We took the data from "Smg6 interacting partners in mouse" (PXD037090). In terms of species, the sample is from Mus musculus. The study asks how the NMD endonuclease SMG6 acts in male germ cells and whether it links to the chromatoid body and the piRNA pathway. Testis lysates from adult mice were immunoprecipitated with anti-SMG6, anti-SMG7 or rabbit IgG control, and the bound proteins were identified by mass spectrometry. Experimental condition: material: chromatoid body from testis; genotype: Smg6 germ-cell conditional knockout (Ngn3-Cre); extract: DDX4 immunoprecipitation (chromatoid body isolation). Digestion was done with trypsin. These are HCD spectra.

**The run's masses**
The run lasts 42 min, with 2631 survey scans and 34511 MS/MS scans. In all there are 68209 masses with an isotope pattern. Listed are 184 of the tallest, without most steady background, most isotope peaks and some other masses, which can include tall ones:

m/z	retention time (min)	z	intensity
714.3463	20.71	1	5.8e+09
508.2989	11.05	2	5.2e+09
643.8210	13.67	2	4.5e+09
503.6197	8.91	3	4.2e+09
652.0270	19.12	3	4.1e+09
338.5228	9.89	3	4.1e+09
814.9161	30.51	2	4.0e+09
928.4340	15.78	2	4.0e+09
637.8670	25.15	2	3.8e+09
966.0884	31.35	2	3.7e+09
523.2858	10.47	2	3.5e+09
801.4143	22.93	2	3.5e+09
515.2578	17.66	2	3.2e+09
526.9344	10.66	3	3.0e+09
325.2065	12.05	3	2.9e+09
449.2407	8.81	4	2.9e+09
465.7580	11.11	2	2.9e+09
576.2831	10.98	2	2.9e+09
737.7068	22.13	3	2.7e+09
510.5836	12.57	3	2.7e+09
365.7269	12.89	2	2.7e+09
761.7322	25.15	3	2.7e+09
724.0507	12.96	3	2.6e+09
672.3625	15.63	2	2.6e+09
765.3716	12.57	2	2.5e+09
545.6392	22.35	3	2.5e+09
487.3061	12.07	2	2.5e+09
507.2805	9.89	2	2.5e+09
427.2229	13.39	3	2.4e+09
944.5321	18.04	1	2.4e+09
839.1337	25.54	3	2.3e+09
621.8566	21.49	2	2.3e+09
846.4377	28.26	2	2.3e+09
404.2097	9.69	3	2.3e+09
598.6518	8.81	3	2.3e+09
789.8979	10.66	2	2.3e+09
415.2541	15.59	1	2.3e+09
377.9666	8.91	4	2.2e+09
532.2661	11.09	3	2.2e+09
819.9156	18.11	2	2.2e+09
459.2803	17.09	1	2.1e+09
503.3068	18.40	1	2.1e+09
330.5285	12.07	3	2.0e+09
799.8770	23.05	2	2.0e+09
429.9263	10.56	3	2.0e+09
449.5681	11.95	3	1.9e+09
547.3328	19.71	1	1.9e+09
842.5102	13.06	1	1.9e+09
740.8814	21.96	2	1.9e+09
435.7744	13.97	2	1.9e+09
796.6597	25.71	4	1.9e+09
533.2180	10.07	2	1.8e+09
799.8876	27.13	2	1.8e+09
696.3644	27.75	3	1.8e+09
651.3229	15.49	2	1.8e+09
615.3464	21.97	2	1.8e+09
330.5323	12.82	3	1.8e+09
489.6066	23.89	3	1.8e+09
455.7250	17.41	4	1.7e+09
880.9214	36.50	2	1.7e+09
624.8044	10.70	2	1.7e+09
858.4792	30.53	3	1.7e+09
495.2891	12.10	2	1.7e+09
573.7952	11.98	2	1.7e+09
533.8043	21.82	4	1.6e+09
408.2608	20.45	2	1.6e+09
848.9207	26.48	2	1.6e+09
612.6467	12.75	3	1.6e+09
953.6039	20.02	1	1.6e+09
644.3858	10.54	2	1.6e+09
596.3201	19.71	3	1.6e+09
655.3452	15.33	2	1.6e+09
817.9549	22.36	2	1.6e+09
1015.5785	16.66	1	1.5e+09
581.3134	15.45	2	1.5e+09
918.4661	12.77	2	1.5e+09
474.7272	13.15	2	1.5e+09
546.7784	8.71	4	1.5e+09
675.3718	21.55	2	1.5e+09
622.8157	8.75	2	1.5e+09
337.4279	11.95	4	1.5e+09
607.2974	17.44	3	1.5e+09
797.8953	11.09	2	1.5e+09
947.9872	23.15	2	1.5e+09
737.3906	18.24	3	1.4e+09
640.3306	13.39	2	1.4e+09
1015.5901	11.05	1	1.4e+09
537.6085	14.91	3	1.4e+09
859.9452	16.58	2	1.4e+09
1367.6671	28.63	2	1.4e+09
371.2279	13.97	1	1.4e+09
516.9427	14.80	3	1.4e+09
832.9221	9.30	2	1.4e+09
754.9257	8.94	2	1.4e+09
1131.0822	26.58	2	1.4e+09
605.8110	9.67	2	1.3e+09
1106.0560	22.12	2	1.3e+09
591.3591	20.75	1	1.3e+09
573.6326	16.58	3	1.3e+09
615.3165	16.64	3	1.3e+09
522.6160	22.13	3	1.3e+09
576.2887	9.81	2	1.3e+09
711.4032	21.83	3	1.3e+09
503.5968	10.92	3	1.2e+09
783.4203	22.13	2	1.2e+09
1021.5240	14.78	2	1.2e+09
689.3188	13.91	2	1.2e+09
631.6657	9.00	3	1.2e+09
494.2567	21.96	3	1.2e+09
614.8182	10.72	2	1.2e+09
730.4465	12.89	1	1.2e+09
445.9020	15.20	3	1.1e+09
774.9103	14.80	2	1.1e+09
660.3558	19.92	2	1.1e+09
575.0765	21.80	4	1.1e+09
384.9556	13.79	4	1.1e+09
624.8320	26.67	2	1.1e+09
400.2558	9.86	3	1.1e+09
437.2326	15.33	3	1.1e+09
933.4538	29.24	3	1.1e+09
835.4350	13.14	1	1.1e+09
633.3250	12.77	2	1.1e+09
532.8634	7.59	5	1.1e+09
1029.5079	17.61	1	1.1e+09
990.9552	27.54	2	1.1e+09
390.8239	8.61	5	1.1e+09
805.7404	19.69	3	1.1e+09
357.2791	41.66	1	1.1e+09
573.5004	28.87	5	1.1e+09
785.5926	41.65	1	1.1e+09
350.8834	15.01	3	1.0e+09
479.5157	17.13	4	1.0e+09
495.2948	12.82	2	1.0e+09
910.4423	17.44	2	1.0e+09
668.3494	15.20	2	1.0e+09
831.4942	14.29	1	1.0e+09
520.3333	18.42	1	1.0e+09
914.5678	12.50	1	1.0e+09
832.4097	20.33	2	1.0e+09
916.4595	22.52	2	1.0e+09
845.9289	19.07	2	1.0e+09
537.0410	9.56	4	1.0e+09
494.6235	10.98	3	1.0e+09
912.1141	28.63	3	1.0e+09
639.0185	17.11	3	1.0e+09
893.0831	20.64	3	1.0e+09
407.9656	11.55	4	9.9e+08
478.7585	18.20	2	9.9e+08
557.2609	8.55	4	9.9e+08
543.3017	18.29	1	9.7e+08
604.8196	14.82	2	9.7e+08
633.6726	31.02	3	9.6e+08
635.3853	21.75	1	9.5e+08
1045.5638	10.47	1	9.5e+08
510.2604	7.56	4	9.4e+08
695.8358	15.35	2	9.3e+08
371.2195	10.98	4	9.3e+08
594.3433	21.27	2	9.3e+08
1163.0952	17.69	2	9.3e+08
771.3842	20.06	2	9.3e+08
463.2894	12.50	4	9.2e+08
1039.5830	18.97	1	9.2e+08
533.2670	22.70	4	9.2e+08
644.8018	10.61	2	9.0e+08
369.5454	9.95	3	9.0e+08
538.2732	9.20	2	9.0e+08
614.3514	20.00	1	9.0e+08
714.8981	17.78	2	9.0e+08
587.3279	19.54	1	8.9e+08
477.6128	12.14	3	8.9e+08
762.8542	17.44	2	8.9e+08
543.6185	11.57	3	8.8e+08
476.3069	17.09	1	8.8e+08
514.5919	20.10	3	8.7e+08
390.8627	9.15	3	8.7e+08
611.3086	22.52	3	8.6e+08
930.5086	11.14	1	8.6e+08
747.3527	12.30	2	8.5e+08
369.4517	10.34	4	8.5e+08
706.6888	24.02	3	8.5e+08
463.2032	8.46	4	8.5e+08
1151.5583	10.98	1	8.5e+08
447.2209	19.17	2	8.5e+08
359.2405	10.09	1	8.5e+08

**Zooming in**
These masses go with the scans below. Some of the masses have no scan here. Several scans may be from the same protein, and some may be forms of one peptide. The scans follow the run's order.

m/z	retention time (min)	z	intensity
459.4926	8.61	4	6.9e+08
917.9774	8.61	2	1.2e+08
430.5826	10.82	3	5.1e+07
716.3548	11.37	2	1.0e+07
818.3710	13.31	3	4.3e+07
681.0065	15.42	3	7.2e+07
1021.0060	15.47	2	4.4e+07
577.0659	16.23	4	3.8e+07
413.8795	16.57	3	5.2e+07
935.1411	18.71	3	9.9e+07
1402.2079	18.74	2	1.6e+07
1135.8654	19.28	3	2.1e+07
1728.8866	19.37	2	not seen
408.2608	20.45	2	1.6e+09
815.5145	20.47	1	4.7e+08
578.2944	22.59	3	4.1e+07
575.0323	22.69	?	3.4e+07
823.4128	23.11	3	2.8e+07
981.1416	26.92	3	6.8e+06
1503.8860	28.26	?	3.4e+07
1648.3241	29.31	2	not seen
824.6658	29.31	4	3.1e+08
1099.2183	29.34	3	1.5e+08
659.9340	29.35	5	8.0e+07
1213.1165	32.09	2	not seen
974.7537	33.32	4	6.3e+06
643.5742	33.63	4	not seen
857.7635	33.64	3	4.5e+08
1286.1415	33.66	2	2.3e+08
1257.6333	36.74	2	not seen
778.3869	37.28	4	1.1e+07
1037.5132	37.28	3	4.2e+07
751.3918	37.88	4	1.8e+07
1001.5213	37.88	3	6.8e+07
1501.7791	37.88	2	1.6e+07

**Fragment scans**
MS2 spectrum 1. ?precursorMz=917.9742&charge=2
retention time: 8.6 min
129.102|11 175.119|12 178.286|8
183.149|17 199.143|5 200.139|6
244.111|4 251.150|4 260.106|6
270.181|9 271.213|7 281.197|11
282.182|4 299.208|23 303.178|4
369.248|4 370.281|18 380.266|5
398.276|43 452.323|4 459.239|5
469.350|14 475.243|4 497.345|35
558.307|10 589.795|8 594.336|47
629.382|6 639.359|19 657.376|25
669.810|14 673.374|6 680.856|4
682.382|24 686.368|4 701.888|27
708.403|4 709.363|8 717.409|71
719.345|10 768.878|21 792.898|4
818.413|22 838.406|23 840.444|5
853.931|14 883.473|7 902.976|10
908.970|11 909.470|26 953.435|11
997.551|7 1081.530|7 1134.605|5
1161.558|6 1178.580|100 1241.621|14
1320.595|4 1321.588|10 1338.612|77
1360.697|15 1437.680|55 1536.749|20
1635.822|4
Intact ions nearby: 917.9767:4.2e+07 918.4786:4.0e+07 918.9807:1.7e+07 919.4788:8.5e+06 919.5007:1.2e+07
Peak labels: 909.470 is prec-NH3++, 1360.697 is y11, 175.119 is y1, 908.970 is prec-H2O++, 1134.605 is y9, 840.444 is y14-H2O++, 251.150 is b2, 680.856 is y11++, 303.178 is y2, 1320.595 is b11, 792.898 is y13++, 475.243 is b4
Proposed sequence: HLSHPEPEQQHVIQR 90%
Source protein: Apoptotic chromatin condensation inducer in the nucleus (Acin1, Q9JIX8)

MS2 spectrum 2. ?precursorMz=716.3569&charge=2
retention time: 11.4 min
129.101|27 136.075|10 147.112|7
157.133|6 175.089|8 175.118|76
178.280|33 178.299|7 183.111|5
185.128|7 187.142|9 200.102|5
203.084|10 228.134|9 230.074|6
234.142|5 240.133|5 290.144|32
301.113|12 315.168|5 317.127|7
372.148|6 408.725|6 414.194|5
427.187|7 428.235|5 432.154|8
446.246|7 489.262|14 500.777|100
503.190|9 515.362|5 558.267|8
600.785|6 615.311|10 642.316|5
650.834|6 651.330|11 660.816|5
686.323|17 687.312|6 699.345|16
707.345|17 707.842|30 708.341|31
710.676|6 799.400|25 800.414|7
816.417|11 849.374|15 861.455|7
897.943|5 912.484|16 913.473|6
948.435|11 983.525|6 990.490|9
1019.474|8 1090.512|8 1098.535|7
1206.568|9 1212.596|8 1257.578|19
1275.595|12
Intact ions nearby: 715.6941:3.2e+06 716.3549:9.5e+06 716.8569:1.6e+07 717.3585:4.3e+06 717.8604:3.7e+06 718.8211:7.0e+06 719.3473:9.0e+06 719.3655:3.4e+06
Peak labels: 500.777 is y8++, 175.118 is y1, 290.144 is y2, 708.341 is prec-NH3++ M+1, 707.842 is prec-NH3++, 799.400 is y6-NH3, 1257.578 is b11, 707.345 is prec-H2O++, 686.323 is y5-NH3, 912.484 is y7-NH3, 301.113 is internal AND, 816.417 is y6, 615.311 is y10++, 203.084 is b2, 503.190 is b5, 558.267 is y4-NH3, 432.154 is b4, 175.089 is a2, 1212.596 is y10-NH3, 185.128 is internal AI, 317.127 is b3, 1098.535 is y9-NH3, 446.246 is y3, 983.525 is y8-NH3, 650.834 is y11++, 372.148 is internal ANDA, 408.725 is y6++, 157.133 is internal AI-CO, 230.074 is internal ND, 428.235 is y3-H2O, 414.194 is internal NDAI, 642.316 is y11-NH3++
Proposed sequence: MANDAILQERDR 99%
Source protein: Nuclear receptor coactivator 5 (Ncoa5, Q91W39)

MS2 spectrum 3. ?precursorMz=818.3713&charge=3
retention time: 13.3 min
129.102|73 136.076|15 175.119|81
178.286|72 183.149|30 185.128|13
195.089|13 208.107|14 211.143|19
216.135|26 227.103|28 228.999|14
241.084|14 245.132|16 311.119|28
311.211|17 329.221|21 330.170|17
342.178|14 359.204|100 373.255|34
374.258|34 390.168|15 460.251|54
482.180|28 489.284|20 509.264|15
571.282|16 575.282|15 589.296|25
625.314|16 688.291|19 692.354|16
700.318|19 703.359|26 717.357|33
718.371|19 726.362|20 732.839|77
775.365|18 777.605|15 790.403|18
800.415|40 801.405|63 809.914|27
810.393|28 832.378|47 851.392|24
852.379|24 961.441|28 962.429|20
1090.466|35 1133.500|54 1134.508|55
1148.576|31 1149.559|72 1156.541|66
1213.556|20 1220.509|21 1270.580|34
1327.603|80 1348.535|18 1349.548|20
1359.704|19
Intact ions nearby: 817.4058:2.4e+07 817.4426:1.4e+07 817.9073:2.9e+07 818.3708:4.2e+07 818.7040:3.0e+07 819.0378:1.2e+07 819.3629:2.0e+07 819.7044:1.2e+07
Peak labels: 359.204 is y3, 175.119 is y1, 460.251 is y4, 832.378 is y7, 1090.466 is y9, 717.357 is y6, 961.441 is y8, 216.135 is b2, 589.296 is y5, 329.221 is b3, 1349.548 is y11 M+1, 718.371 is b6, 700.318 is y6-NH3, 1348.535 is y11, 311.211 is b3-H2O, 571.282 is y5-H2O, 136.076 is immonium Y, 390.168 is internal PEY, 342.178 is y3-NH3
Proposed sequence: SKLPEYSQTAEEEEDQETPSR 99%
Source protein: Apoptotic chromatin condensation inducer in the nucleus (Acin1, Q9JIX8)

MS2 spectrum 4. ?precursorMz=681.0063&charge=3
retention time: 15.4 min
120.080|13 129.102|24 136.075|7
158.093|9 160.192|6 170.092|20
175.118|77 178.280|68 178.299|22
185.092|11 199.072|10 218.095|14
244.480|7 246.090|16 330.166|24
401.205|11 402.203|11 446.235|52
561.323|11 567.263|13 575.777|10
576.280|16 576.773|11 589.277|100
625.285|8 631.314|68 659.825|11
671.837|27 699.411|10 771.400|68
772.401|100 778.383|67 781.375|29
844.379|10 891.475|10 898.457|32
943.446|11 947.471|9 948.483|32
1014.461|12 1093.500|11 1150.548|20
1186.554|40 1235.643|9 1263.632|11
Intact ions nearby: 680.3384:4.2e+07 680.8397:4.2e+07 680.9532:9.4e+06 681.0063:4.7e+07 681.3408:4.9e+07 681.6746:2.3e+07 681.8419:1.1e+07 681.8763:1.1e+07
Peak labels: 175.118 is y1, 631.314 is y6, 778.383 is y7, 446.235 is y4, 898.457 is y18++, 948.483 is y9, 781.375 is b8, 1150.548 is b12, 246.090 is b2, 218.095 is a2, 567.263 is b12-NH3++, 120.080 is immonium F, 1093.500 is b11, 1263.632 is b13, 185.092 is internal PS, 575.777 is b12++, 891.475 is y8, 158.093 is y1-NH3
Proposed sequence: NMGPRPGAPSQGLFGQPSSR 90%
Source protein: Nuclear receptor coactivator 5 (Ncoa5, Q91W39)

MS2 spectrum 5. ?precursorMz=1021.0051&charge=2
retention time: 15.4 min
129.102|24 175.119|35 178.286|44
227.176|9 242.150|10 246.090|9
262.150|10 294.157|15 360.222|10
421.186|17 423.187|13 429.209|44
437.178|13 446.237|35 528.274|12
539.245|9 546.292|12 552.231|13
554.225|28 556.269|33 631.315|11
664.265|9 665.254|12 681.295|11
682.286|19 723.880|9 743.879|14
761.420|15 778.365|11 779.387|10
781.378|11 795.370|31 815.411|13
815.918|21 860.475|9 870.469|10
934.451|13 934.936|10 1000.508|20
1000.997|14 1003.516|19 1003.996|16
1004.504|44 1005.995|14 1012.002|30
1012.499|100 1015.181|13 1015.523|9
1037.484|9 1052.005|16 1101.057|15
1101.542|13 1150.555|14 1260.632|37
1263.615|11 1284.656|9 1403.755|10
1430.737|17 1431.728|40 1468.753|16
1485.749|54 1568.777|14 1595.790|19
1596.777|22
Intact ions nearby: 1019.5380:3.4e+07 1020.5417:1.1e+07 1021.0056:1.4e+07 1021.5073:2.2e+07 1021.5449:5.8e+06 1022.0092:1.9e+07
Same neutral mass as scan 4, at another charge and at about the same time. The peaks in common include scan 4's b2, b8, b12, b13, y1, y4 and y6.
Peak labels: 1012.499 is prec-NH3++, 1485.749 is y15, 429.209 is y4-NH3, 1260.632 is y12, 175.119 is y1, 446.237 is y4, 556.269 is b5, 1012.002 is prec-H2O++, 1595.790 is b16, 1150.555 is b12, 528.274 is a5, 781.378 is b8, 631.315 is y6, 1263.615 is b13, 262.150 is y2, 246.090 is b2, 539.245 is b5-NH3
Proposed sequence: NMGPRPGAPSQGLFGQPSSR 90%
Source protein: Nuclear receptor coactivator 5 (Ncoa5, Q91W39)

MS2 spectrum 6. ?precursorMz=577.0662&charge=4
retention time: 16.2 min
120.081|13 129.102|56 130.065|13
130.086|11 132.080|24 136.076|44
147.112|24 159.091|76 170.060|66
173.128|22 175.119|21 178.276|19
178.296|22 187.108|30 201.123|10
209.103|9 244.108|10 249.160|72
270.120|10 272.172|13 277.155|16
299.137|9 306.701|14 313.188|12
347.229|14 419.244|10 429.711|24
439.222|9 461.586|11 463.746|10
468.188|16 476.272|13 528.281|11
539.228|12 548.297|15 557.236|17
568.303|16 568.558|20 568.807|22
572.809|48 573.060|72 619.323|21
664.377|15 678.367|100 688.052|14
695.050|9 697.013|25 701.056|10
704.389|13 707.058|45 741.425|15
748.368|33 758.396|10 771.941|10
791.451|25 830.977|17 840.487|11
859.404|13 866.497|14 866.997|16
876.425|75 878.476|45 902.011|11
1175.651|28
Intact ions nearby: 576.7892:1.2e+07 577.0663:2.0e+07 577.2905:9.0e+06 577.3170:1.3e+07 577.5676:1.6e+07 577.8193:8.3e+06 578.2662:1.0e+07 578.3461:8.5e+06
Peak labels: 678.367 is y6, 159.091 is immonium W, 573.060 is prec-NH3++++ M+1, 129.102 is y1-H2O, 572.809 is prec-NH3++++, 878.476 is y8, 707.058 is y21+++, 1175.651 is y11, 791.451 is y7, 147.112 is y1, 830.977 is y15++, 866.997 is y16++ M+1, 664.377 is y19+++, 688.052 is y20+++, 347.229 is y3, 866.497 is y16++, 476.272 is y4, 313.188 is internal KPS, 902.011 is y17++, 130.086 is y1-NH3, 244.108 is b2, 771.941 is y14-NH3++
Proposed sequence: WGASTAATQKKPSISITTESLK 99%
Source protein: Apoptotic chromatin condensation inducer in the nucleus (Acin1, Q9JIX8)
Looks chimeric with: YIQEAEMLR (2+), giving 175.119 is y1, 277.155 is b2, 419.244 is y3, 619.323 is y5, 748.368 is y6, 876.425 is y7

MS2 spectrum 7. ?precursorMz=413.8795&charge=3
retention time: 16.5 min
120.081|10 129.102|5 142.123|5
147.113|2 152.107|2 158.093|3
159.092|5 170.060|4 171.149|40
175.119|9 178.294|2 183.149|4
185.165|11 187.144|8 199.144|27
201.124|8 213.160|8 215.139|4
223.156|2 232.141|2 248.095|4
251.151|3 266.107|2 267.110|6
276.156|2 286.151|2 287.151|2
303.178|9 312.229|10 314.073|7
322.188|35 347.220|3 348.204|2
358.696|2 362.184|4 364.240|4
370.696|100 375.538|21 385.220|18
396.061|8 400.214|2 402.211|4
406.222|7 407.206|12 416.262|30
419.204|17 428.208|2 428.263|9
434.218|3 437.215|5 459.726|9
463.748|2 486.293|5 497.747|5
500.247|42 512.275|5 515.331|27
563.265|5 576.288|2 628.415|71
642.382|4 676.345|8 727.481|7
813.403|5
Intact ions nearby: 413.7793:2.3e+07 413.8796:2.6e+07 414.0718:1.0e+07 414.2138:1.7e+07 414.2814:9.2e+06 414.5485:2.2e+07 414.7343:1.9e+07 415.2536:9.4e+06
Peak labels: 370.696 is y5++, 500.247 is b4, 322.188 is y2, 375.538 is y8+++, 385.220 is b3, 419.204 is y3-H2O, 120.081 is immonium F, 175.119 is y1, 459.726 is b7++, 201.124 is a2, 497.747 is y7-NH3++, 437.215 is y3, 402.211 is b6++, 362.184 is y5-NH3++, 158.093 is y1-NH3, 576.288 is y4-NH3, 428.208 is y6++
Proposed sequence: DLRDFRDFR 99%
Source protein: Nuclear receptor coactivator 5 (Ncoa5, Q91W39)
Looks chimeric with: VVLVLAGR (2+), giving 199.144 is b2, 232.141 is y2, 303.178 is y3, 312.229 is b3, 416.262 is y4, 515.331 is y5, 628.415 is y6, 727.481 is y7

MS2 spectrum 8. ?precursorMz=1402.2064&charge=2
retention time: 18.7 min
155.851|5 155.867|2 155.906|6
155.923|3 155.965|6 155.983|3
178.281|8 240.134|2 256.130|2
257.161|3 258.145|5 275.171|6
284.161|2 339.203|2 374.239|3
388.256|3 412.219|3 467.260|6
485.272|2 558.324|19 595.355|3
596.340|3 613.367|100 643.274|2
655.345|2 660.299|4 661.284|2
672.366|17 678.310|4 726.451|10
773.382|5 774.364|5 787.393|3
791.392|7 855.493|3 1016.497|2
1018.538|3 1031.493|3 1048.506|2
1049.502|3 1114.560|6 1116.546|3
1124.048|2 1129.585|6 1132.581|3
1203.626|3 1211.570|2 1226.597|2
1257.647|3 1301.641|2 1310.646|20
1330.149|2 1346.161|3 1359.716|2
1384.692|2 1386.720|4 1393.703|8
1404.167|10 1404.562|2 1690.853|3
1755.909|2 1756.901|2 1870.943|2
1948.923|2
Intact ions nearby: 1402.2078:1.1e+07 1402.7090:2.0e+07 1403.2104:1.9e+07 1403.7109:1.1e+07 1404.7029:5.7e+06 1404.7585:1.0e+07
Peak labels: 558.324 is y5, 672.366 is y6, 1393.703 is prec-NH3++, 275.171 is y2, 1114.560 is b11, 258.145 is y2-NH3, 257.161 is y2-H2O, 374.239 is y3, 1049.502 is y9 M+1, 412.219 is internal PSVQ, 787.393 is y7, 1048.506 is y9, 655.345 is y6-NH3, 1756.901 is b18 M+1, 1301.641 is y12-H2O, 240.134 is internal APA, 1755.909 is b18, 284.161 is internal PVS, 256.130 is internal PAS
Proposed sequence: LAPASTMASQRPVSSTGINFDNPSVQK 90%
Source protein: Nuclear receptor coactivator 5 (Ncoa5, Q91W39)

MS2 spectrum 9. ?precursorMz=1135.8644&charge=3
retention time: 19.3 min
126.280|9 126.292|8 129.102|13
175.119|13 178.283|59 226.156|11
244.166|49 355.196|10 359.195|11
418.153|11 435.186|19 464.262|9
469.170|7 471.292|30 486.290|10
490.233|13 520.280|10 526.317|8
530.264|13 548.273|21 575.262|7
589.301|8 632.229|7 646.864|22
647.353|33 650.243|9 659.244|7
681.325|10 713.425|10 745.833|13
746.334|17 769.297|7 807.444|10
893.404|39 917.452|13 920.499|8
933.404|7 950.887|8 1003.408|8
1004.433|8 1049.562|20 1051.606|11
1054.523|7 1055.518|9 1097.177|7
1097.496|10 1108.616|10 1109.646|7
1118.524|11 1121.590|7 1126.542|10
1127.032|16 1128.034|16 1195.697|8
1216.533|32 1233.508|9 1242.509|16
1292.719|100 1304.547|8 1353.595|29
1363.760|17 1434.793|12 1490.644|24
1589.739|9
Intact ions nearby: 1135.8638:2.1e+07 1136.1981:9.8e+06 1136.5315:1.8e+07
Peak labels: 1292.719 is y12, 244.166 is y2, 646.864 is y12++, 1363.760 is y13, 1242.509 is b11, 129.102 is y1-H2O, 1434.793 is y14, 1051.606 is y9, 226.156 is y2-H2O, 359.195 is internal ETK, 418.153 is b4, 1108.616 is y10, 355.196 is y3-H2O, 713.425 is y6, 486.290 is y4, 650.243 is b6-H2O, 950.887 is b17++, 526.317 is y9++, 769.297 is b7, 659.244 is internal PSC(+57.02)GQE
Proposed sequence: DSNTSYTETKDPSC(+57.02)GQEAAAPSGPQLQVLEPK 90%
Source protein: Apoptotic chromatin condensation inducer in the nucleus (Acin1, Q9JIX8)

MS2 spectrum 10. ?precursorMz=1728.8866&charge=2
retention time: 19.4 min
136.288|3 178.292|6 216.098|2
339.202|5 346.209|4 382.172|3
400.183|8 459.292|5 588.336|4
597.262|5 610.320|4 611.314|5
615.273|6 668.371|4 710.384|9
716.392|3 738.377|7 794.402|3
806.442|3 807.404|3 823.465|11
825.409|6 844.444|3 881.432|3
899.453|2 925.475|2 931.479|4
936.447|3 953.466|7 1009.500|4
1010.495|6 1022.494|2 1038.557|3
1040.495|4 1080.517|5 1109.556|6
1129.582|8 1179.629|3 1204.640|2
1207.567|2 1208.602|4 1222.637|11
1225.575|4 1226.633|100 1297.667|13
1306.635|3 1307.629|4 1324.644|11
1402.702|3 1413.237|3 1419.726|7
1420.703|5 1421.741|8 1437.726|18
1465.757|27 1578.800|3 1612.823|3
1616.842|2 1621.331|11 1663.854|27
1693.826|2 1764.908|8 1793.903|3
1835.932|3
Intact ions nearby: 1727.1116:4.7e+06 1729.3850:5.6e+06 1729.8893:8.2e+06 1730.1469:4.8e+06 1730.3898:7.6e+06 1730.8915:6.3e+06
Peak labels: 1226.633 is y11, 1465.757 is y14, 1663.854 is y16, 1437.726 is b14, 1297.667 is y12, 1621.331 is y32++, 1324.644 is b13, 1421.741 is y28++, 1129.582 is y10, 1764.908 is y17, 400.183 is b4, 953.466 is b9, 1419.726 is b14-H2O, 825.409 is b8, 615.273 is b6, 1420.703 is b14-NH3, 611.314 is internal PLQSGQ, 459.292 is y4, 597.262 is b6-H2O, 339.202 is internal QPL, 346.209 is y3, 931.479 is y8, 610.320 is internal PSSQPL, 1040.495 is b10, 1225.575 is b12, 1307.629 is b13-NH3, 588.336 is y5, 844.444 is y7, 1306.635 is b13-H2O, 1793.903 is b18, 716.392 is y6, 1612.823 is y32-NH3++, 382.172 is b4-H2O, 807.404 is b8-H2O, 1835.932 is y18, 936.447 is b9-NH3, 1413.237 is y28-NH3++, 1022.494 is b10-H2O, 216.098 is b2, 925.475 is a9, 1207.567 is b12-H2O
Proposed sequence: SQPSSQPLQSGQVLPSATPTPAAPPTSQQELQAK 99%
Source protein: Nuclear receptor coactivator 5 (Ncoa5, Q91W39)

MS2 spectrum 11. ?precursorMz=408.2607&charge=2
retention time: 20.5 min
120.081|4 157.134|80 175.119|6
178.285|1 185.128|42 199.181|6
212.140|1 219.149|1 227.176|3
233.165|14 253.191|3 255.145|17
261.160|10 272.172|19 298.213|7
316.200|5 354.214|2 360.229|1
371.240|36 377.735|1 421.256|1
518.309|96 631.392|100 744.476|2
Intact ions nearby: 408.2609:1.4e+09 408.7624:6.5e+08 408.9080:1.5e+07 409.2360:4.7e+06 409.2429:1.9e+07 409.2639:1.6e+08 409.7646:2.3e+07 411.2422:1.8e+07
Peak labels: 631.392 is y5, 518.309 is y4, 157.134 is a2, 185.128 is b2, 371.240 is y3, 272.172 is y2, 255.145 is y2-NH3, 233.165 is internal LF-CO, 261.160 is internal LF, 298.213 is b3, 175.119 is y1, 199.181 is internal LL-CO, 316.200 is y5++, 120.081 is immonium F, 227.176 is internal LL, 744.476 is y6, 354.214 is y3-NH3, 360.229 is internal LFV
Proposed sequence: ALLFVPR 99%
Source protein: Heat shock protein HSP 90-alpha (Hsp90aa1, P07901)

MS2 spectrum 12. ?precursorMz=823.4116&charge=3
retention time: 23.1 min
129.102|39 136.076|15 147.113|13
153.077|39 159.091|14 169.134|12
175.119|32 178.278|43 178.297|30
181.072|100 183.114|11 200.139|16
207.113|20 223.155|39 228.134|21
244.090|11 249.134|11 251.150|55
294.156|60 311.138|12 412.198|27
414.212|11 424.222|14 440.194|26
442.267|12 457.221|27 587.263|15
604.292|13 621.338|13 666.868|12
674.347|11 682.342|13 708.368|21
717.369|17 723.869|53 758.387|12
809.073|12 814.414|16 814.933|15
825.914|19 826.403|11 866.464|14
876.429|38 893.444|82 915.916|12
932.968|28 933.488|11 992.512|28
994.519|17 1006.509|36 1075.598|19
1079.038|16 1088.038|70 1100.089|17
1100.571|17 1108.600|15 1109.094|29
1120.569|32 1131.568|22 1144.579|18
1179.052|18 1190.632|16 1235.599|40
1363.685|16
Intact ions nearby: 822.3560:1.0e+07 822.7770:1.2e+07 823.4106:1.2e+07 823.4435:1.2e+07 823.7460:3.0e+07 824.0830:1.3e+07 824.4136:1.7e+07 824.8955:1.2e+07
Peak labels: 181.072 is b1, 893.444 is y8, 1088.038 is y19++, 294.156 is b2, 723.869 is y13-H2O++, 1235.599 is y11, 153.077 is a1, 876.429 is y16++, 1006.509 is y18++, 175.119 is y1, 1120.569 is y10, 992.512 is y9, 932.968 is y17++, 457.221 is b3, 708.368 is y6, 228.134 is internal QV, 825.914 is y15++, 1144.579 is y20++, 717.369 is b5, 1079.038 is y19-H2O++, 1363.685 is y12, 200.139 is internal QV-CO, 136.076 is immonium Y, 424.222 is internal IYF, 621.338 is y5, 682.342 is y12++, 604.292 is b4, 311.138 is internal YF
Proposed sequence: (+43.01)-HIYFITGETKDQVANSAFVER 85%; else another sequence or form 15%
Source protein: Heat shock protein HSP 90-alpha (Hsp90aa1, P07901)

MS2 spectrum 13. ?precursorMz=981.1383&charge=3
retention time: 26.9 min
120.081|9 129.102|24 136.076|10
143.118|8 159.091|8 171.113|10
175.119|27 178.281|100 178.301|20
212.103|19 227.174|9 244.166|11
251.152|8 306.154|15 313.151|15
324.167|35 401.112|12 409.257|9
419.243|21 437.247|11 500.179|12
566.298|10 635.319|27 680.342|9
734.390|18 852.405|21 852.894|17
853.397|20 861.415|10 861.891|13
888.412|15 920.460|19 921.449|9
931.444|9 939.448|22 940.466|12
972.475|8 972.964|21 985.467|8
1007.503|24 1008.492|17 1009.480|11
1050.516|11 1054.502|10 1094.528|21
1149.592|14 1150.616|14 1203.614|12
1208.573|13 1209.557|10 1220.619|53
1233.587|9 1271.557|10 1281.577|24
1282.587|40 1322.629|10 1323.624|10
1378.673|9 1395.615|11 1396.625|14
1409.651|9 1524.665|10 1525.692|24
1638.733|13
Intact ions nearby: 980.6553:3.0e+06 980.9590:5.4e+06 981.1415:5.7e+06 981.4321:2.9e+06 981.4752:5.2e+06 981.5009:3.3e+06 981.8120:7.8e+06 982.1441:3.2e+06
Peak labels: 1220.619 is b13, 175.119 is y1, 635.319 is y5, 1007.503 is y8, 939.448 is b10, 852.405 is b9, 1094.528 is y9, 419.243 is y3, 853.397 is y15-NH3++ M+1, 920.460 is y7, 734.390 is y6, 852.894 is y15-NH3++, 888.412 is y16-NH3++, 313.151 is internal PNT, 1149.592 is b12, 1208.573 is y10, 1323.624 is y11 M+1, 861.415 is y15++, 1322.629 is y11, 566.298 is b12-H2O++, 171.113 is b2, 1409.651 is y12, 921.449 is b10-H2O, 143.118 is a2, 159.091 is immonium W
Proposed sequence: AVDSSAALHSPLAPNTSNNSSWVTDMLR 99%
Source protein: Host cell factor 2 (Hcfc2, Q9D968)

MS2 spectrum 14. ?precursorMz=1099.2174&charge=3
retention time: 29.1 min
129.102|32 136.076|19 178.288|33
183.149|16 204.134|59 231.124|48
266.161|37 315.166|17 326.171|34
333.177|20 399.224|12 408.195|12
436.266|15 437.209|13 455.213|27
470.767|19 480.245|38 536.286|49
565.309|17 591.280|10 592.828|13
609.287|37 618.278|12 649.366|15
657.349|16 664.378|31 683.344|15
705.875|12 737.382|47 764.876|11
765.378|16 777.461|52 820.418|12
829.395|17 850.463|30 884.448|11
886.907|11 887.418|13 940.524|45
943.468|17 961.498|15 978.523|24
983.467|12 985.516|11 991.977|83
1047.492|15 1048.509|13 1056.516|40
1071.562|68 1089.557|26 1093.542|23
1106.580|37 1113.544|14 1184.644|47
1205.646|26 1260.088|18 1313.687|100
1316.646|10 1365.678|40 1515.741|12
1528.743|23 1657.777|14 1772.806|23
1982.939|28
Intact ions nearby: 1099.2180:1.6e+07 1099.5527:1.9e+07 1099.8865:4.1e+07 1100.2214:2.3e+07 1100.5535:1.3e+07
Peak labels: 1313.687 is b11, 991.977 is y16++, 1071.562 is b9, 204.134 is y2, 777.461 is b7, 536.286 is b9++, 1184.644 is b10, 737.382 is y6, 940.524 is b8, 1056.516 is y26+++, 1365.678 is y11, 480.245 is y4, 609.287 is y5, 1106.580 is y9, 266.161 is b2, 326.171 is internal PID, 129.102 is y1-H2O, 664.378 is b6, 850.463 is y7, 1982.939 is y16, 455.213 is internal EPID, 1205.646 is y10, 1089.557 is y9-NH3, 978.523 is y8, 1093.542 is prec-NH3+++, 1772.806 is y14, 1528.743 is y12, 333.177 is y3, 470.767 is b8++, 136.076 is immonium Y, 1260.088 is y20++, 829.395 is y13++, 315.166 is y3-H2O, 565.309 is b5, 657.349 is b11++, 765.378 is y12++ M+1, 683.344 is y11++, 961.498 is y8-NH3, 436.266 is b4, 1047.492 is y17-H2O++, 1657.777 is y13, 592.828 is b10++, 408.195 is internal IYM, 705.875 is b12++, 1515.741 is y25++, 618.278 is internal PIDEY, 399.224 is internal GLEV, 983.467 is y16-NH3++, 884.448 is b15++, 764.876 is y12++, 886.907 is y14++, 1316.646 is y21++, 591.280 is y5-H2O
Proposed sequence: KHGLEVIYMIEPIDEYC(+57.02)VQQLKEFEGK 99%
Source protein: Heat shock protein HSP 90-alpha (Hsp90aa1, P07901)

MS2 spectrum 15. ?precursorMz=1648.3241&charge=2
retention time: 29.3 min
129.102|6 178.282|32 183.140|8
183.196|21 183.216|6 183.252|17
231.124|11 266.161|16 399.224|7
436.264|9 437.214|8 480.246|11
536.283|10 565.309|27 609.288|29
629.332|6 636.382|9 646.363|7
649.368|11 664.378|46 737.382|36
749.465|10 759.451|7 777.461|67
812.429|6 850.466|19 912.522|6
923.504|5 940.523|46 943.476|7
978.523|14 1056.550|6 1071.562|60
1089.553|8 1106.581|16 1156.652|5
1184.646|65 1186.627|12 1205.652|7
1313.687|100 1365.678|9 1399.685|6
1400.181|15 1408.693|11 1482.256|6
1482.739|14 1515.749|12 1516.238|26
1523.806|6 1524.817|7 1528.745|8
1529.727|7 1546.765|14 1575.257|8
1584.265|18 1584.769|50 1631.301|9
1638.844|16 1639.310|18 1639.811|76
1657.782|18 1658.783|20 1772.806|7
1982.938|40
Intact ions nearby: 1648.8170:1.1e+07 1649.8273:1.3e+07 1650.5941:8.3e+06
Same neutral mass as scan 14, in a different charge state and at about the same time. Shared peaks include scan 14's y9, y10, y11, y12, y13, y14, y16 and y25++.
Peak labels: 1313.687 is b11, 1639.811 is prec-NH3++, 777.461 is b7, 1184.646 is b10, 1071.562 is b9, 1584.769 is y26++ M+1, 940.523 is b8, 664.378 is b6, 1982.938 is y16, 737.382 is y6, 609.288 is y5, 565.309 is b5, 1516.238 is y25++ M+1, 1658.783 is y13 M+1, 850.466 is y7, 1657.782 is y13, 1639.310 is prec-H2O++, 1584.265 is y26++, 1638.844 is b14, 266.161 is b2, 1106.581 is y9, 1400.181 is b23-NH3++, 1546.765 is b25++, 978.523 is y8, 1515.749 is y25++, 1408.693 is b23++, 480.246 is y4, 749.465 is a7, 1365.678 is y11, 636.382 is a6, 436.264 is b4, 1089.553 is y9-NH3, 1575.257 is b26++, 437.214 is internal HGLE, 1528.745 is y12, 759.451 is b7-H2O, 1524.817 is b13 M+1, 646.363 is b6-H2O, 399.224 is internal GLEV, 1205.652 is y10, 1772.806 is y14, 1399.685 is b23-H2O++, 129.102 is y1-H2O, 912.522 is a8, 1523.806 is b13, 1482.256 is b24++, 1156.652 is a10, 923.504 is b8-NH3
Proposed sequence: KHGLEVIYMIEPIDEYC(+57.02)VQQLKEFEGK 99%
Source protein: Heat shock protein HSP 90-alpha (Hsp90aa1, P07901)

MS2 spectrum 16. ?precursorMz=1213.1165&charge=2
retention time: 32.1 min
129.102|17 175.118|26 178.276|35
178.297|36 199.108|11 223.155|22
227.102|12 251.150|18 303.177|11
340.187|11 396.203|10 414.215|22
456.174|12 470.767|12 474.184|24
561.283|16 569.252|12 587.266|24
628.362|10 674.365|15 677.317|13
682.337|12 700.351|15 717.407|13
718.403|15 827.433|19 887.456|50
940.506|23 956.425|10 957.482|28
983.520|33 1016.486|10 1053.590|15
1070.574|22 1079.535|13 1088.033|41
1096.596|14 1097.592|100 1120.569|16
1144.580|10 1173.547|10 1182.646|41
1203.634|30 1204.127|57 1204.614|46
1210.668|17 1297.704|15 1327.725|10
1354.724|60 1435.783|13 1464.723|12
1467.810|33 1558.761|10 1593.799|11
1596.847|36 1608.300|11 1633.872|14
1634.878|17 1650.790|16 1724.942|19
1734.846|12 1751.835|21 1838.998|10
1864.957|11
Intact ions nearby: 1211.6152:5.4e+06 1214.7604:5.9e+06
Against scan 12, the neutral mass is about 42.99 Da lighter. The peaks in common include scan 12's y1, y10, y19++ and y20++. Moved by the same mass: scan 12's b5 to 674.365.
Peak labels: 1204.127 is prec-H2O++, 1204.614 is prec-NH3++, 1088.033 is y19++, 175.118 is y1, 414.215 is b3, 223.155 is a2, 1751.835 is y16, 251.150 is b2, 561.283 is b4, 1650.790 is y15, 1120.569 is y10, 674.365 is b5, 1079.535 is y19-NH3++, 1464.723 is y13, 1734.846 is y16-NH3, 1593.799 is y14, 1864.957 is y17, 1144.580 is y20++, 396.203 is b3-H2O
Proposed sequence: HIYFITGETKDQVANSAFVER 99%
Source protein: Heat shock protein HSP 90-alpha (Hsp90aa1, P07901)

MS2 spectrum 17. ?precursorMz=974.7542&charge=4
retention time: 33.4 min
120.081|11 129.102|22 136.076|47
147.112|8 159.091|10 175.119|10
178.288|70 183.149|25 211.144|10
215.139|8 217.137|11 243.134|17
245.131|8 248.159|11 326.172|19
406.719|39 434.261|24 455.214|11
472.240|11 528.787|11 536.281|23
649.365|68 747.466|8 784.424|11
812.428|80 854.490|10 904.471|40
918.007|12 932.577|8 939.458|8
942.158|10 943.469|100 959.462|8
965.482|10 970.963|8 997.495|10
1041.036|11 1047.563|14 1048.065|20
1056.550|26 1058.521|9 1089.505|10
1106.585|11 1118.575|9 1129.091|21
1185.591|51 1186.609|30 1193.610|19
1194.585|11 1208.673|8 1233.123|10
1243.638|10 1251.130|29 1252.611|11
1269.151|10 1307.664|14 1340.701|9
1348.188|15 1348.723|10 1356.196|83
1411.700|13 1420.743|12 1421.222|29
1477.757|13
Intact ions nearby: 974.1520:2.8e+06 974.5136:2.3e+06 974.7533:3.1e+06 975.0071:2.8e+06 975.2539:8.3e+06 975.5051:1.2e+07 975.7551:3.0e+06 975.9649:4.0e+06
Peak labels: 943.469 is b8, 1356.196 is y23++, 812.428 is b7, 649.365 is b6, 1185.591 is b10, 136.076 is immonium Y, 904.471 is y23+++, 406.719 is b7++, 1251.130 is y21++, 1056.550 is b9, 183.149 is internal PI-CO, 434.261 is y4, 536.281 is b5, 129.102 is y1-H2O, 1129.091 is y19++, 1048.065 is y18++ M+1, 1193.610 is y20++, 326.172 is internal PID, 243.134 is internal LE, 1307.664 is y22++, 1047.563 is y18++, 1411.700 is y24-H2O++, 918.007 is y16++, 217.137 is internal MI-CO, 528.787 is b9++, 455.214 is internal EPID, 472.240 is b8++, 120.081 is immonium F, 248.159 is y2, 211.144 is internal PI, 932.577 is y9, 245.131 is internal MI, 1208.673 is y11, 747.466 is y7, 147.112 is y1, 215.139 is internal TL
Proposed sequence: HGLEVIYMIEPIDEYC(+57.02)VQQLKEFEGKTLVSVTK 99%
Source protein: Heat shock protein HSP 90-alpha (Hsp90aa1, P07901)

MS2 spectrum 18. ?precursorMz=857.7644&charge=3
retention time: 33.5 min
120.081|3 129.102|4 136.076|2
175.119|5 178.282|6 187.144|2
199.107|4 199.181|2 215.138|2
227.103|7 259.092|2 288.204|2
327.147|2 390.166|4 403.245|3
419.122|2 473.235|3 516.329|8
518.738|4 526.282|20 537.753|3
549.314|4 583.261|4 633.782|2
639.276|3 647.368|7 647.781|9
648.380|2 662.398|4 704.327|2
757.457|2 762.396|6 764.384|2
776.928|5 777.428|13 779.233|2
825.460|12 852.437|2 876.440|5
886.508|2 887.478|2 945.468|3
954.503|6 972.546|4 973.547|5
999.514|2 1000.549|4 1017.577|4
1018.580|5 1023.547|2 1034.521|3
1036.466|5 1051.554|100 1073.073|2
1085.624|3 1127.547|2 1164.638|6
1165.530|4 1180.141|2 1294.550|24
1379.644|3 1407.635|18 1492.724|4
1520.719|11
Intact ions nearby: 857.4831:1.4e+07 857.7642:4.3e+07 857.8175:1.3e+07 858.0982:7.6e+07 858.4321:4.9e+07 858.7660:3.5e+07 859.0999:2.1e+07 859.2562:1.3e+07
Peak labels: 1051.554 is y8, 1294.550 is b10, 526.282 is y8++, 1407.635 is b11, 825.460 is y6, 1520.719 is b12, 647.781 is b10++, 516.329 is b4, 647.368 is b5, 227.103 is internal PE, 762.396 is b6, 1164.638 is y9, 954.503 is y7, 175.119 is y1, 1036.466 is b8, 876.440 is b7, 518.738 is b8++, 583.261 is b9++, 662.398 is y5, 199.107 is internal PE-CO, 390.166 is internal PEY, 549.314 is y4, 1492.724 is a12, 1034.521 is y8-NH3, 403.245 is b3, 120.081 is b2-NH3++, 1379.644 is a11, 259.092 is internal EE, 136.076 is immonium Y, 288.204 is y2, 704.327 is b11++, 419.122 is internal C(+57.02)EE
Proposed sequence: RVFIMDNC(+57.02)EELIPEYLNFIR 99%
Source protein: Heat shock protein HSP 90-alpha (Hsp90aa1, P07901)
Looks chimeric with: QQLNIHGLLPPC(+57.02)IISQELQVLR (3+), giving 757.457 is y6, 972.546 is y8, 1017.577 is b9, 1085.624 is y9

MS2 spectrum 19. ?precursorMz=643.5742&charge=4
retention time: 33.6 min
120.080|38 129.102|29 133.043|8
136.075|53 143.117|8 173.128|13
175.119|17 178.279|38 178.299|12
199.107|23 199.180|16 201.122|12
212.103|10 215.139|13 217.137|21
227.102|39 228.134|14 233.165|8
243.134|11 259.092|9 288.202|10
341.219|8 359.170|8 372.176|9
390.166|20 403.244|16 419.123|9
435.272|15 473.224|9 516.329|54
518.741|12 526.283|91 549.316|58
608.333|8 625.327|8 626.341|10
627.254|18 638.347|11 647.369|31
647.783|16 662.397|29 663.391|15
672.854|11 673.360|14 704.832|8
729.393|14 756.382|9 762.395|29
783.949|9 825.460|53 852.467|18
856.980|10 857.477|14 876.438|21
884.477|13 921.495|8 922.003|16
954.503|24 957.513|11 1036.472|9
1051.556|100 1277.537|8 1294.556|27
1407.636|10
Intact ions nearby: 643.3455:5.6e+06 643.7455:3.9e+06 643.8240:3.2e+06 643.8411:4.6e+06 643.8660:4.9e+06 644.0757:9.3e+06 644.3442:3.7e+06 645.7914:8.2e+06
Same neutral mass as scan 18, at another charge and at about the same time. Recurring here: that scan's y1, y2, y4, y5, y6, y7, y8 and y8++.
Peak labels: 1051.556 is y8, 526.283 is y8++, 549.316 is y4, 516.329 is b4, 136.075 is immonium Y, 825.460 is y6, 227.102 is internal PE, 120.080 is b2-NH3++, 647.369 is b5, 662.397 is y5, 762.395 is b6, 1294.556 is b10, 954.503 is y7, 199.107 is internal PE-CO, 876.438 is b7, 390.166 is internal PEY, 175.119 is y1, 403.244 is b3, 647.783 is b10++, 435.272 is y3, 228.134 is internal LN, 215.139 is internal EL-CO, 518.741 is b8++, 243.134 is internal EL, 1407.636 is b11, 288.202 is y2, 259.092 is internal EE, 419.123 is internal C(+57.02)EE, 372.176 is internal EEL, 1036.472 is b8, 133.043 is immonium C(cam), 1277.537 is b10-NH3
Proposed sequence: RVFIMDNC(+57.02)EELIPEYLNFIR 99%
Source protein: Heat shock protein HSP 90-alpha (Hsp90aa1, P07901)

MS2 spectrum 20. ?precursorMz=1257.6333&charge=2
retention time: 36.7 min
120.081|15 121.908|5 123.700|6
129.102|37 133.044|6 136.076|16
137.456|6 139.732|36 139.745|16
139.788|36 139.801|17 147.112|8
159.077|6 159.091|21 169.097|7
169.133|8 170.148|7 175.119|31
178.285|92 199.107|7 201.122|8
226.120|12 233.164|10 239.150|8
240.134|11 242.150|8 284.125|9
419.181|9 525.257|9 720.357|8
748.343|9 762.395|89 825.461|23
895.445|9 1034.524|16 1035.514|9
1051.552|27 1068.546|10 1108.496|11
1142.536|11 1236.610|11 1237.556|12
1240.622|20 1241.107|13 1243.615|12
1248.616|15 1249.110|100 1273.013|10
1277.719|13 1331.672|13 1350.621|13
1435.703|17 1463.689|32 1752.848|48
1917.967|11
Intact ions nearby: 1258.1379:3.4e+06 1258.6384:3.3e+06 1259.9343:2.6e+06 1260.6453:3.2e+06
Compared with scan 19, the neutral mass is about 57.02 Da lighter. Shared peaks include scan 19's b6, y1, y6 and y8. Moved by the same mass: that scan's b10 to 1237.556, b11 to 1350.621.
Peak labels: 1249.110 is prec-NH3++, 762.395 is b6, 1752.848 is y14, 1463.689 is b12, 175.119 is y1, 1051.552 is y8, 825.461 is y6, 1435.703 is a12, 1034.524 is y8-NH3, 136.076 is immonium Y, 120.081 is immonium F, 1248.616 is prec-H2O++, 1277.719 is y10, 1350.621 is b11, 1237.556 is b10, 1108.496 is b9, 239.150 is b2-NH3
Proposed sequence: RVFIMDNCEELIPEYLNFIR 90%
Source protein: Heat shock protein HSP 90-alpha (Hsp90aa1, P07901)

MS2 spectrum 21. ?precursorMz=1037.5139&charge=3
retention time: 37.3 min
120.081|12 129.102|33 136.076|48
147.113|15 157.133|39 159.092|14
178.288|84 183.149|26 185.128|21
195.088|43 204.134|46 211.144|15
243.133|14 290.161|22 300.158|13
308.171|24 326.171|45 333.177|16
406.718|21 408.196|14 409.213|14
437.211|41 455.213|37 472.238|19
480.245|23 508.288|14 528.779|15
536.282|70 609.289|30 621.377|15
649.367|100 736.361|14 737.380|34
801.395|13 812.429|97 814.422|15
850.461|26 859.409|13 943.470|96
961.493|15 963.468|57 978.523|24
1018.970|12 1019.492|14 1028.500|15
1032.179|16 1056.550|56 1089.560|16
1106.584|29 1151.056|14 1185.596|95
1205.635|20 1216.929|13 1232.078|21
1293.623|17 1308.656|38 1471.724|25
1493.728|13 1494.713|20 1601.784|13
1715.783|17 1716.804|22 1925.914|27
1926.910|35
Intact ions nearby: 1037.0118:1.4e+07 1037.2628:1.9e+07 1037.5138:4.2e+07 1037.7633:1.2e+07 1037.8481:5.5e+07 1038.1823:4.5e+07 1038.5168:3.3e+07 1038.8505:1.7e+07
Against scan 14, the neutral mass is about 185.11 Da lighter. The peaks in common include that scan's y2, y3, y4, y5, y6, y7, y8 and y9.
Peak labels: 649.367 is b6, 812.429 is b7, 943.470 is b8, 1185.596 is b10, 536.282 is b5, 963.468 is y16++, 1056.550 is b9, 136.076 is immonium Y, 204.134 is y2, 326.171 is internal PID, 195.088 is b2, 437.211 is b4, 1308.656 is y11, 455.213 is internal EPID, 1926.910 is y16 M+1, 737.380 is y6, 129.102 is y1-H2O, 609.289 is y5, 1106.584 is y9, 1925.914 is y16, 850.461 is y7, 183.149 is internal PI-CO, 1471.724 is y12, 978.523 is y8, 308.171 is b3, 480.245 is y4, 290.161 is b3-H2O, 406.718 is b7++, 472.238 is b8++, 1715.783 is y14, 333.177 is y3, 1089.560 is y9-NH3, 211.144 is internal PI, 147.113 is y1, 528.779 is b9++, 961.493 is y8-NH3, 243.133 is internal LE, 508.288 is a5, 408.196 is internal IYM, 736.361 is y12++, 120.081 is immonium F
Proposed sequence: HGLEVIYMIEPIDEYCVQQLKEFEGK 99%
Source protein: Heat shock protein HSP 90-alpha (Hsp90aa1, P07901)

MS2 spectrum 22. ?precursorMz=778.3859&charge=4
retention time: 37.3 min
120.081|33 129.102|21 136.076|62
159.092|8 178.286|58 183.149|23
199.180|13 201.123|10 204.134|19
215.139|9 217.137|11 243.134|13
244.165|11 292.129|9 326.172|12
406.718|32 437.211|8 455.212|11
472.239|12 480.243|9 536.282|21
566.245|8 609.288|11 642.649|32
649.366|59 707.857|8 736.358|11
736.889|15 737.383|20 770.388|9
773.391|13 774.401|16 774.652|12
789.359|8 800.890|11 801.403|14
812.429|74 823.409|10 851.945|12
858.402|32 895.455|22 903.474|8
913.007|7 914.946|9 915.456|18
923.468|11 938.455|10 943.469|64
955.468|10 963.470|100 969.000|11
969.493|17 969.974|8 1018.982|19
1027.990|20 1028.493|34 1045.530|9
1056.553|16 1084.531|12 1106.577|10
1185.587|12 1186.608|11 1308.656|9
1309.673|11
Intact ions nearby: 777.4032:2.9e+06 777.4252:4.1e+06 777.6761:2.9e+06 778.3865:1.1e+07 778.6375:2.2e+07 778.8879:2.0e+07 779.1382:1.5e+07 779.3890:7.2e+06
Same neutral mass as scan 21, in a different charge state and at about the same time. Shared peaks include that scan's y2, y4, y5, y6, y9, y11, y12++ and y16++.
Peak labels: 963.470 is y16++, 812.429 is b7, 943.469 is b8, 136.076 is immonium Y, 649.366 is b6, 1028.493 is y17++ M+1, 120.081 is immonium F, 642.649 is y16+++, 858.402 is y14++, 406.718 is b7++, 129.102 is y1-H2O, 536.282 is b5, 1027.990 is y17++, 737.383 is y6, 1018.982 is y17-H2O++, 204.134 is y2, 1056.553 is b9, 243.134 is internal LE, 1084.531 is y18++, 326.172 is internal PID, 472.239 is b8++, 1185.587 is b10, 609.288 is y5, 800.890 is y13++, 455.212 is internal EPID, 736.358 is y12++, 1106.577 is y9, 215.139 is internal LE-CO, 480.243 is y4, 1308.656 is y11, 914.946 is y15++, 437.211 is b4
Proposed sequence: HGLEVIYMIEPIDEYCVQQLKEFEGK 99%
Source protein: Heat shock protein HSP 90-alpha (Hsp90aa1, P07901)

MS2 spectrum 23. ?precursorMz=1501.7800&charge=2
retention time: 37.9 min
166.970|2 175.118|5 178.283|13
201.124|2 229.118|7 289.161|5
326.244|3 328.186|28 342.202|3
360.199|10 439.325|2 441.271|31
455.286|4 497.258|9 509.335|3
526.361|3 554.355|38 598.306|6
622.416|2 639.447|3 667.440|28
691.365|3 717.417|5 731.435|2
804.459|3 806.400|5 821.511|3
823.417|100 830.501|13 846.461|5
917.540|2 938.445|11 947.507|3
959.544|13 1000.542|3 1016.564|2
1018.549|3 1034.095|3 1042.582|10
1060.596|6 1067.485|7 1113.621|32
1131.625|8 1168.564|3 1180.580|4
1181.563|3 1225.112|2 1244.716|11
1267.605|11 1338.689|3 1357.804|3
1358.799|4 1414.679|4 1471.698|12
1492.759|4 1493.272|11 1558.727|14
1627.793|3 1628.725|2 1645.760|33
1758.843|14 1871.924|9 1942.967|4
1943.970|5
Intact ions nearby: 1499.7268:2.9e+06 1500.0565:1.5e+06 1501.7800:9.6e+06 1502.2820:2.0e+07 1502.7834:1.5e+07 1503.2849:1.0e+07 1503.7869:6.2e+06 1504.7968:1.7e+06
Peak labels: 823.417 is y7, 554.355 is b5, 1645.760 is y15, 1113.621 is b10-H2O, 441.271 is b4, 667.440 is b6, 328.186 is b3, 1758.843 is y16, 1558.727 is y14, 830.501 is b7, 959.544 is b8, 1471.698 is y13, 1267.605 is y11, 1244.716 is b11, 1493.272 is prec-NH3++, 938.445 is y8, 1042.582 is b9-H2O, 360.199 is y3, 497.258 is y4, 1871.924 is y17, 1131.625 is b10, 229.118 is b2, 1067.485 is y9, 1060.596 is b9, 598.306 is y5, 1943.970 is y18 M+1, 289.161 is y2, 175.118 is y1, 1180.580 is y10, 1414.679 is y12, 1942.967 is y18, 1358.799 is b12 M+1, 526.361 is a5, 1357.804 is b12, 639.447 is a6, 1168.564 is y21++, 326.244 is internal LVI, 1225.112 is y22++, 201.124 is a2, 1628.725 is y15-NH3, 439.325 is internal LVIL
Proposed sequence: DLVILLYETALLSSGFSLEDPQTHANR 99%
Source protein: Heat shock protein HSP 90-alpha (Hsp90aa1, P07901)

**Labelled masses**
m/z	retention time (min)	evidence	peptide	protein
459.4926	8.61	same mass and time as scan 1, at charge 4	HLSHPEPEQQHVIQR	Acin1
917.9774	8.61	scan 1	HLSHPEPEQQHVIQR	Acin1
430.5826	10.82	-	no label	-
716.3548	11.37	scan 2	MANDAILQERDR	Ncoa5
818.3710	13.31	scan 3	SKLPEYSQTAEEEEDQETPSR	Acin1
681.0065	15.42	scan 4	NMGPRPGAPSQGLFGQPSSR	Ncoa5
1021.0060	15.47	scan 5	NMGPRPGAPSQGLFGQPSSR	Ncoa5
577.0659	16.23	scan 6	WGASTAATQKKPSISITTESLK	Acin1
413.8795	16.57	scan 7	DLRDFRDFR	Ncoa5
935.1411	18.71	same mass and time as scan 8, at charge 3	LAPASTMASQRPVSSTGINFDNPSVQK	Ncoa5
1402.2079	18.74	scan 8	LAPASTMASQRPVSSTGINFDNPSVQK	Ncoa5
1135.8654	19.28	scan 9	DSNTSYTETKDPSC(+57.02)GQEAAAPSGPQLQVLEPK	Acin1
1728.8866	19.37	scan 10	SQPSSQPLQSGQVLPSATPTPAAPPTSQQELQAK	Ncoa5
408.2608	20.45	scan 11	ALLFVPR	Hsp90aa1
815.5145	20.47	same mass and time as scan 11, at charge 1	ALLFVPR	Hsp90aa1
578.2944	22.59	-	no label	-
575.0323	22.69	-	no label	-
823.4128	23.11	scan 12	(+43.01)-HIYFITGETKDQVANSAFVER	Hsp90aa1
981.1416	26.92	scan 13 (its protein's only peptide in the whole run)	AVDSSAALHSPLAPNTSNNSSWVTDMLR	Hcfc2 (rests on one peptide)
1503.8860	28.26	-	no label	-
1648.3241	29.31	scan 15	KHGLEVIYMIEPIDEYC(+57.02)VQQLKEFEGK	Hsp90aa1
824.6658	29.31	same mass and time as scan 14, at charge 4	KHGLEVIYMIEPIDEYC(+57.02)VQQLKEFEGK	Hsp90aa1
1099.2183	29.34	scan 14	KHGLEVIYMIEPIDEYC(+57.02)VQQLKEFEGK	Hsp90aa1
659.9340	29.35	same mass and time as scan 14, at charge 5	KHGLEVIYMIEPIDEYC(+57.02)VQQLKEFEGK	Hsp90aa1
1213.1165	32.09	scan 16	HIYFITGETKDQVANSAFVER	Hsp90aa1
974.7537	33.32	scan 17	HGLEVIYMIEPIDEYC(+57.02)VQQLKEFEGKTLVSVTK	Hsp90aa1
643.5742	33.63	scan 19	RVFIMDNC(+57.02)EELIPEYLNFIR	Hsp90aa1
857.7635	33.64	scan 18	RVFIMDNC(+57.02)EELIPEYLNFIR	Hsp90aa1
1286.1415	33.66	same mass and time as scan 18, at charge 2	RVFIMDNC(+57.02)EELIPEYLNFIR	Hsp90aa1
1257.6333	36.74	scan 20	RVFIMDNCEELIPEYLNFIR	Hsp90aa1
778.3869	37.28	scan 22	HGLEVIYMIEPIDEYCVQQLKEFEGK	Hsp90aa1
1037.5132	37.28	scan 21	HGLEVIYMIEPIDEYCVQQLKEFEGK	Hsp90aa1
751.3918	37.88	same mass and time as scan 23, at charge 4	DLVILLYETALLSSGFSLEDPQTHANR	Hsp90aa1
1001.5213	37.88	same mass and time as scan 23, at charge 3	DLVILLYETALLSSGFSLEDPQTHANR	Hsp90aa1
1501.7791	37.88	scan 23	DLVILLYETALLSSGFSLEDPQTHANR	Hsp90aa1

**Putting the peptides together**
- Scans 1, 3, 6 and 9: 4 peptides of Apoptotic chromatin condensation inducer in the nucleus (Acin1, Q9JIX8). These scans cover residues 236-256, 663-694, 708-722 and 851-872 of its 1338 residues.
- Scans 2, 4, 5, 7, 8 and 10: 5 peptides of Nuclear receptor coactivator 5 (Ncoa5, Q91W39). These scans cover residues 83-91, 316-327, 401-434 and 496-542 of its 579 residues.
- Scans 11, 12, 14, 15, 16, 17, 18, 19, 20, 21, 22 and 23: 7 peptides of Heat shock protein HSP 90-alpha (Hsp90aa1, P07901). These scans cover residues 340-346, 368-387, 491-511, 514-547 and 662-688 of its 733 residues.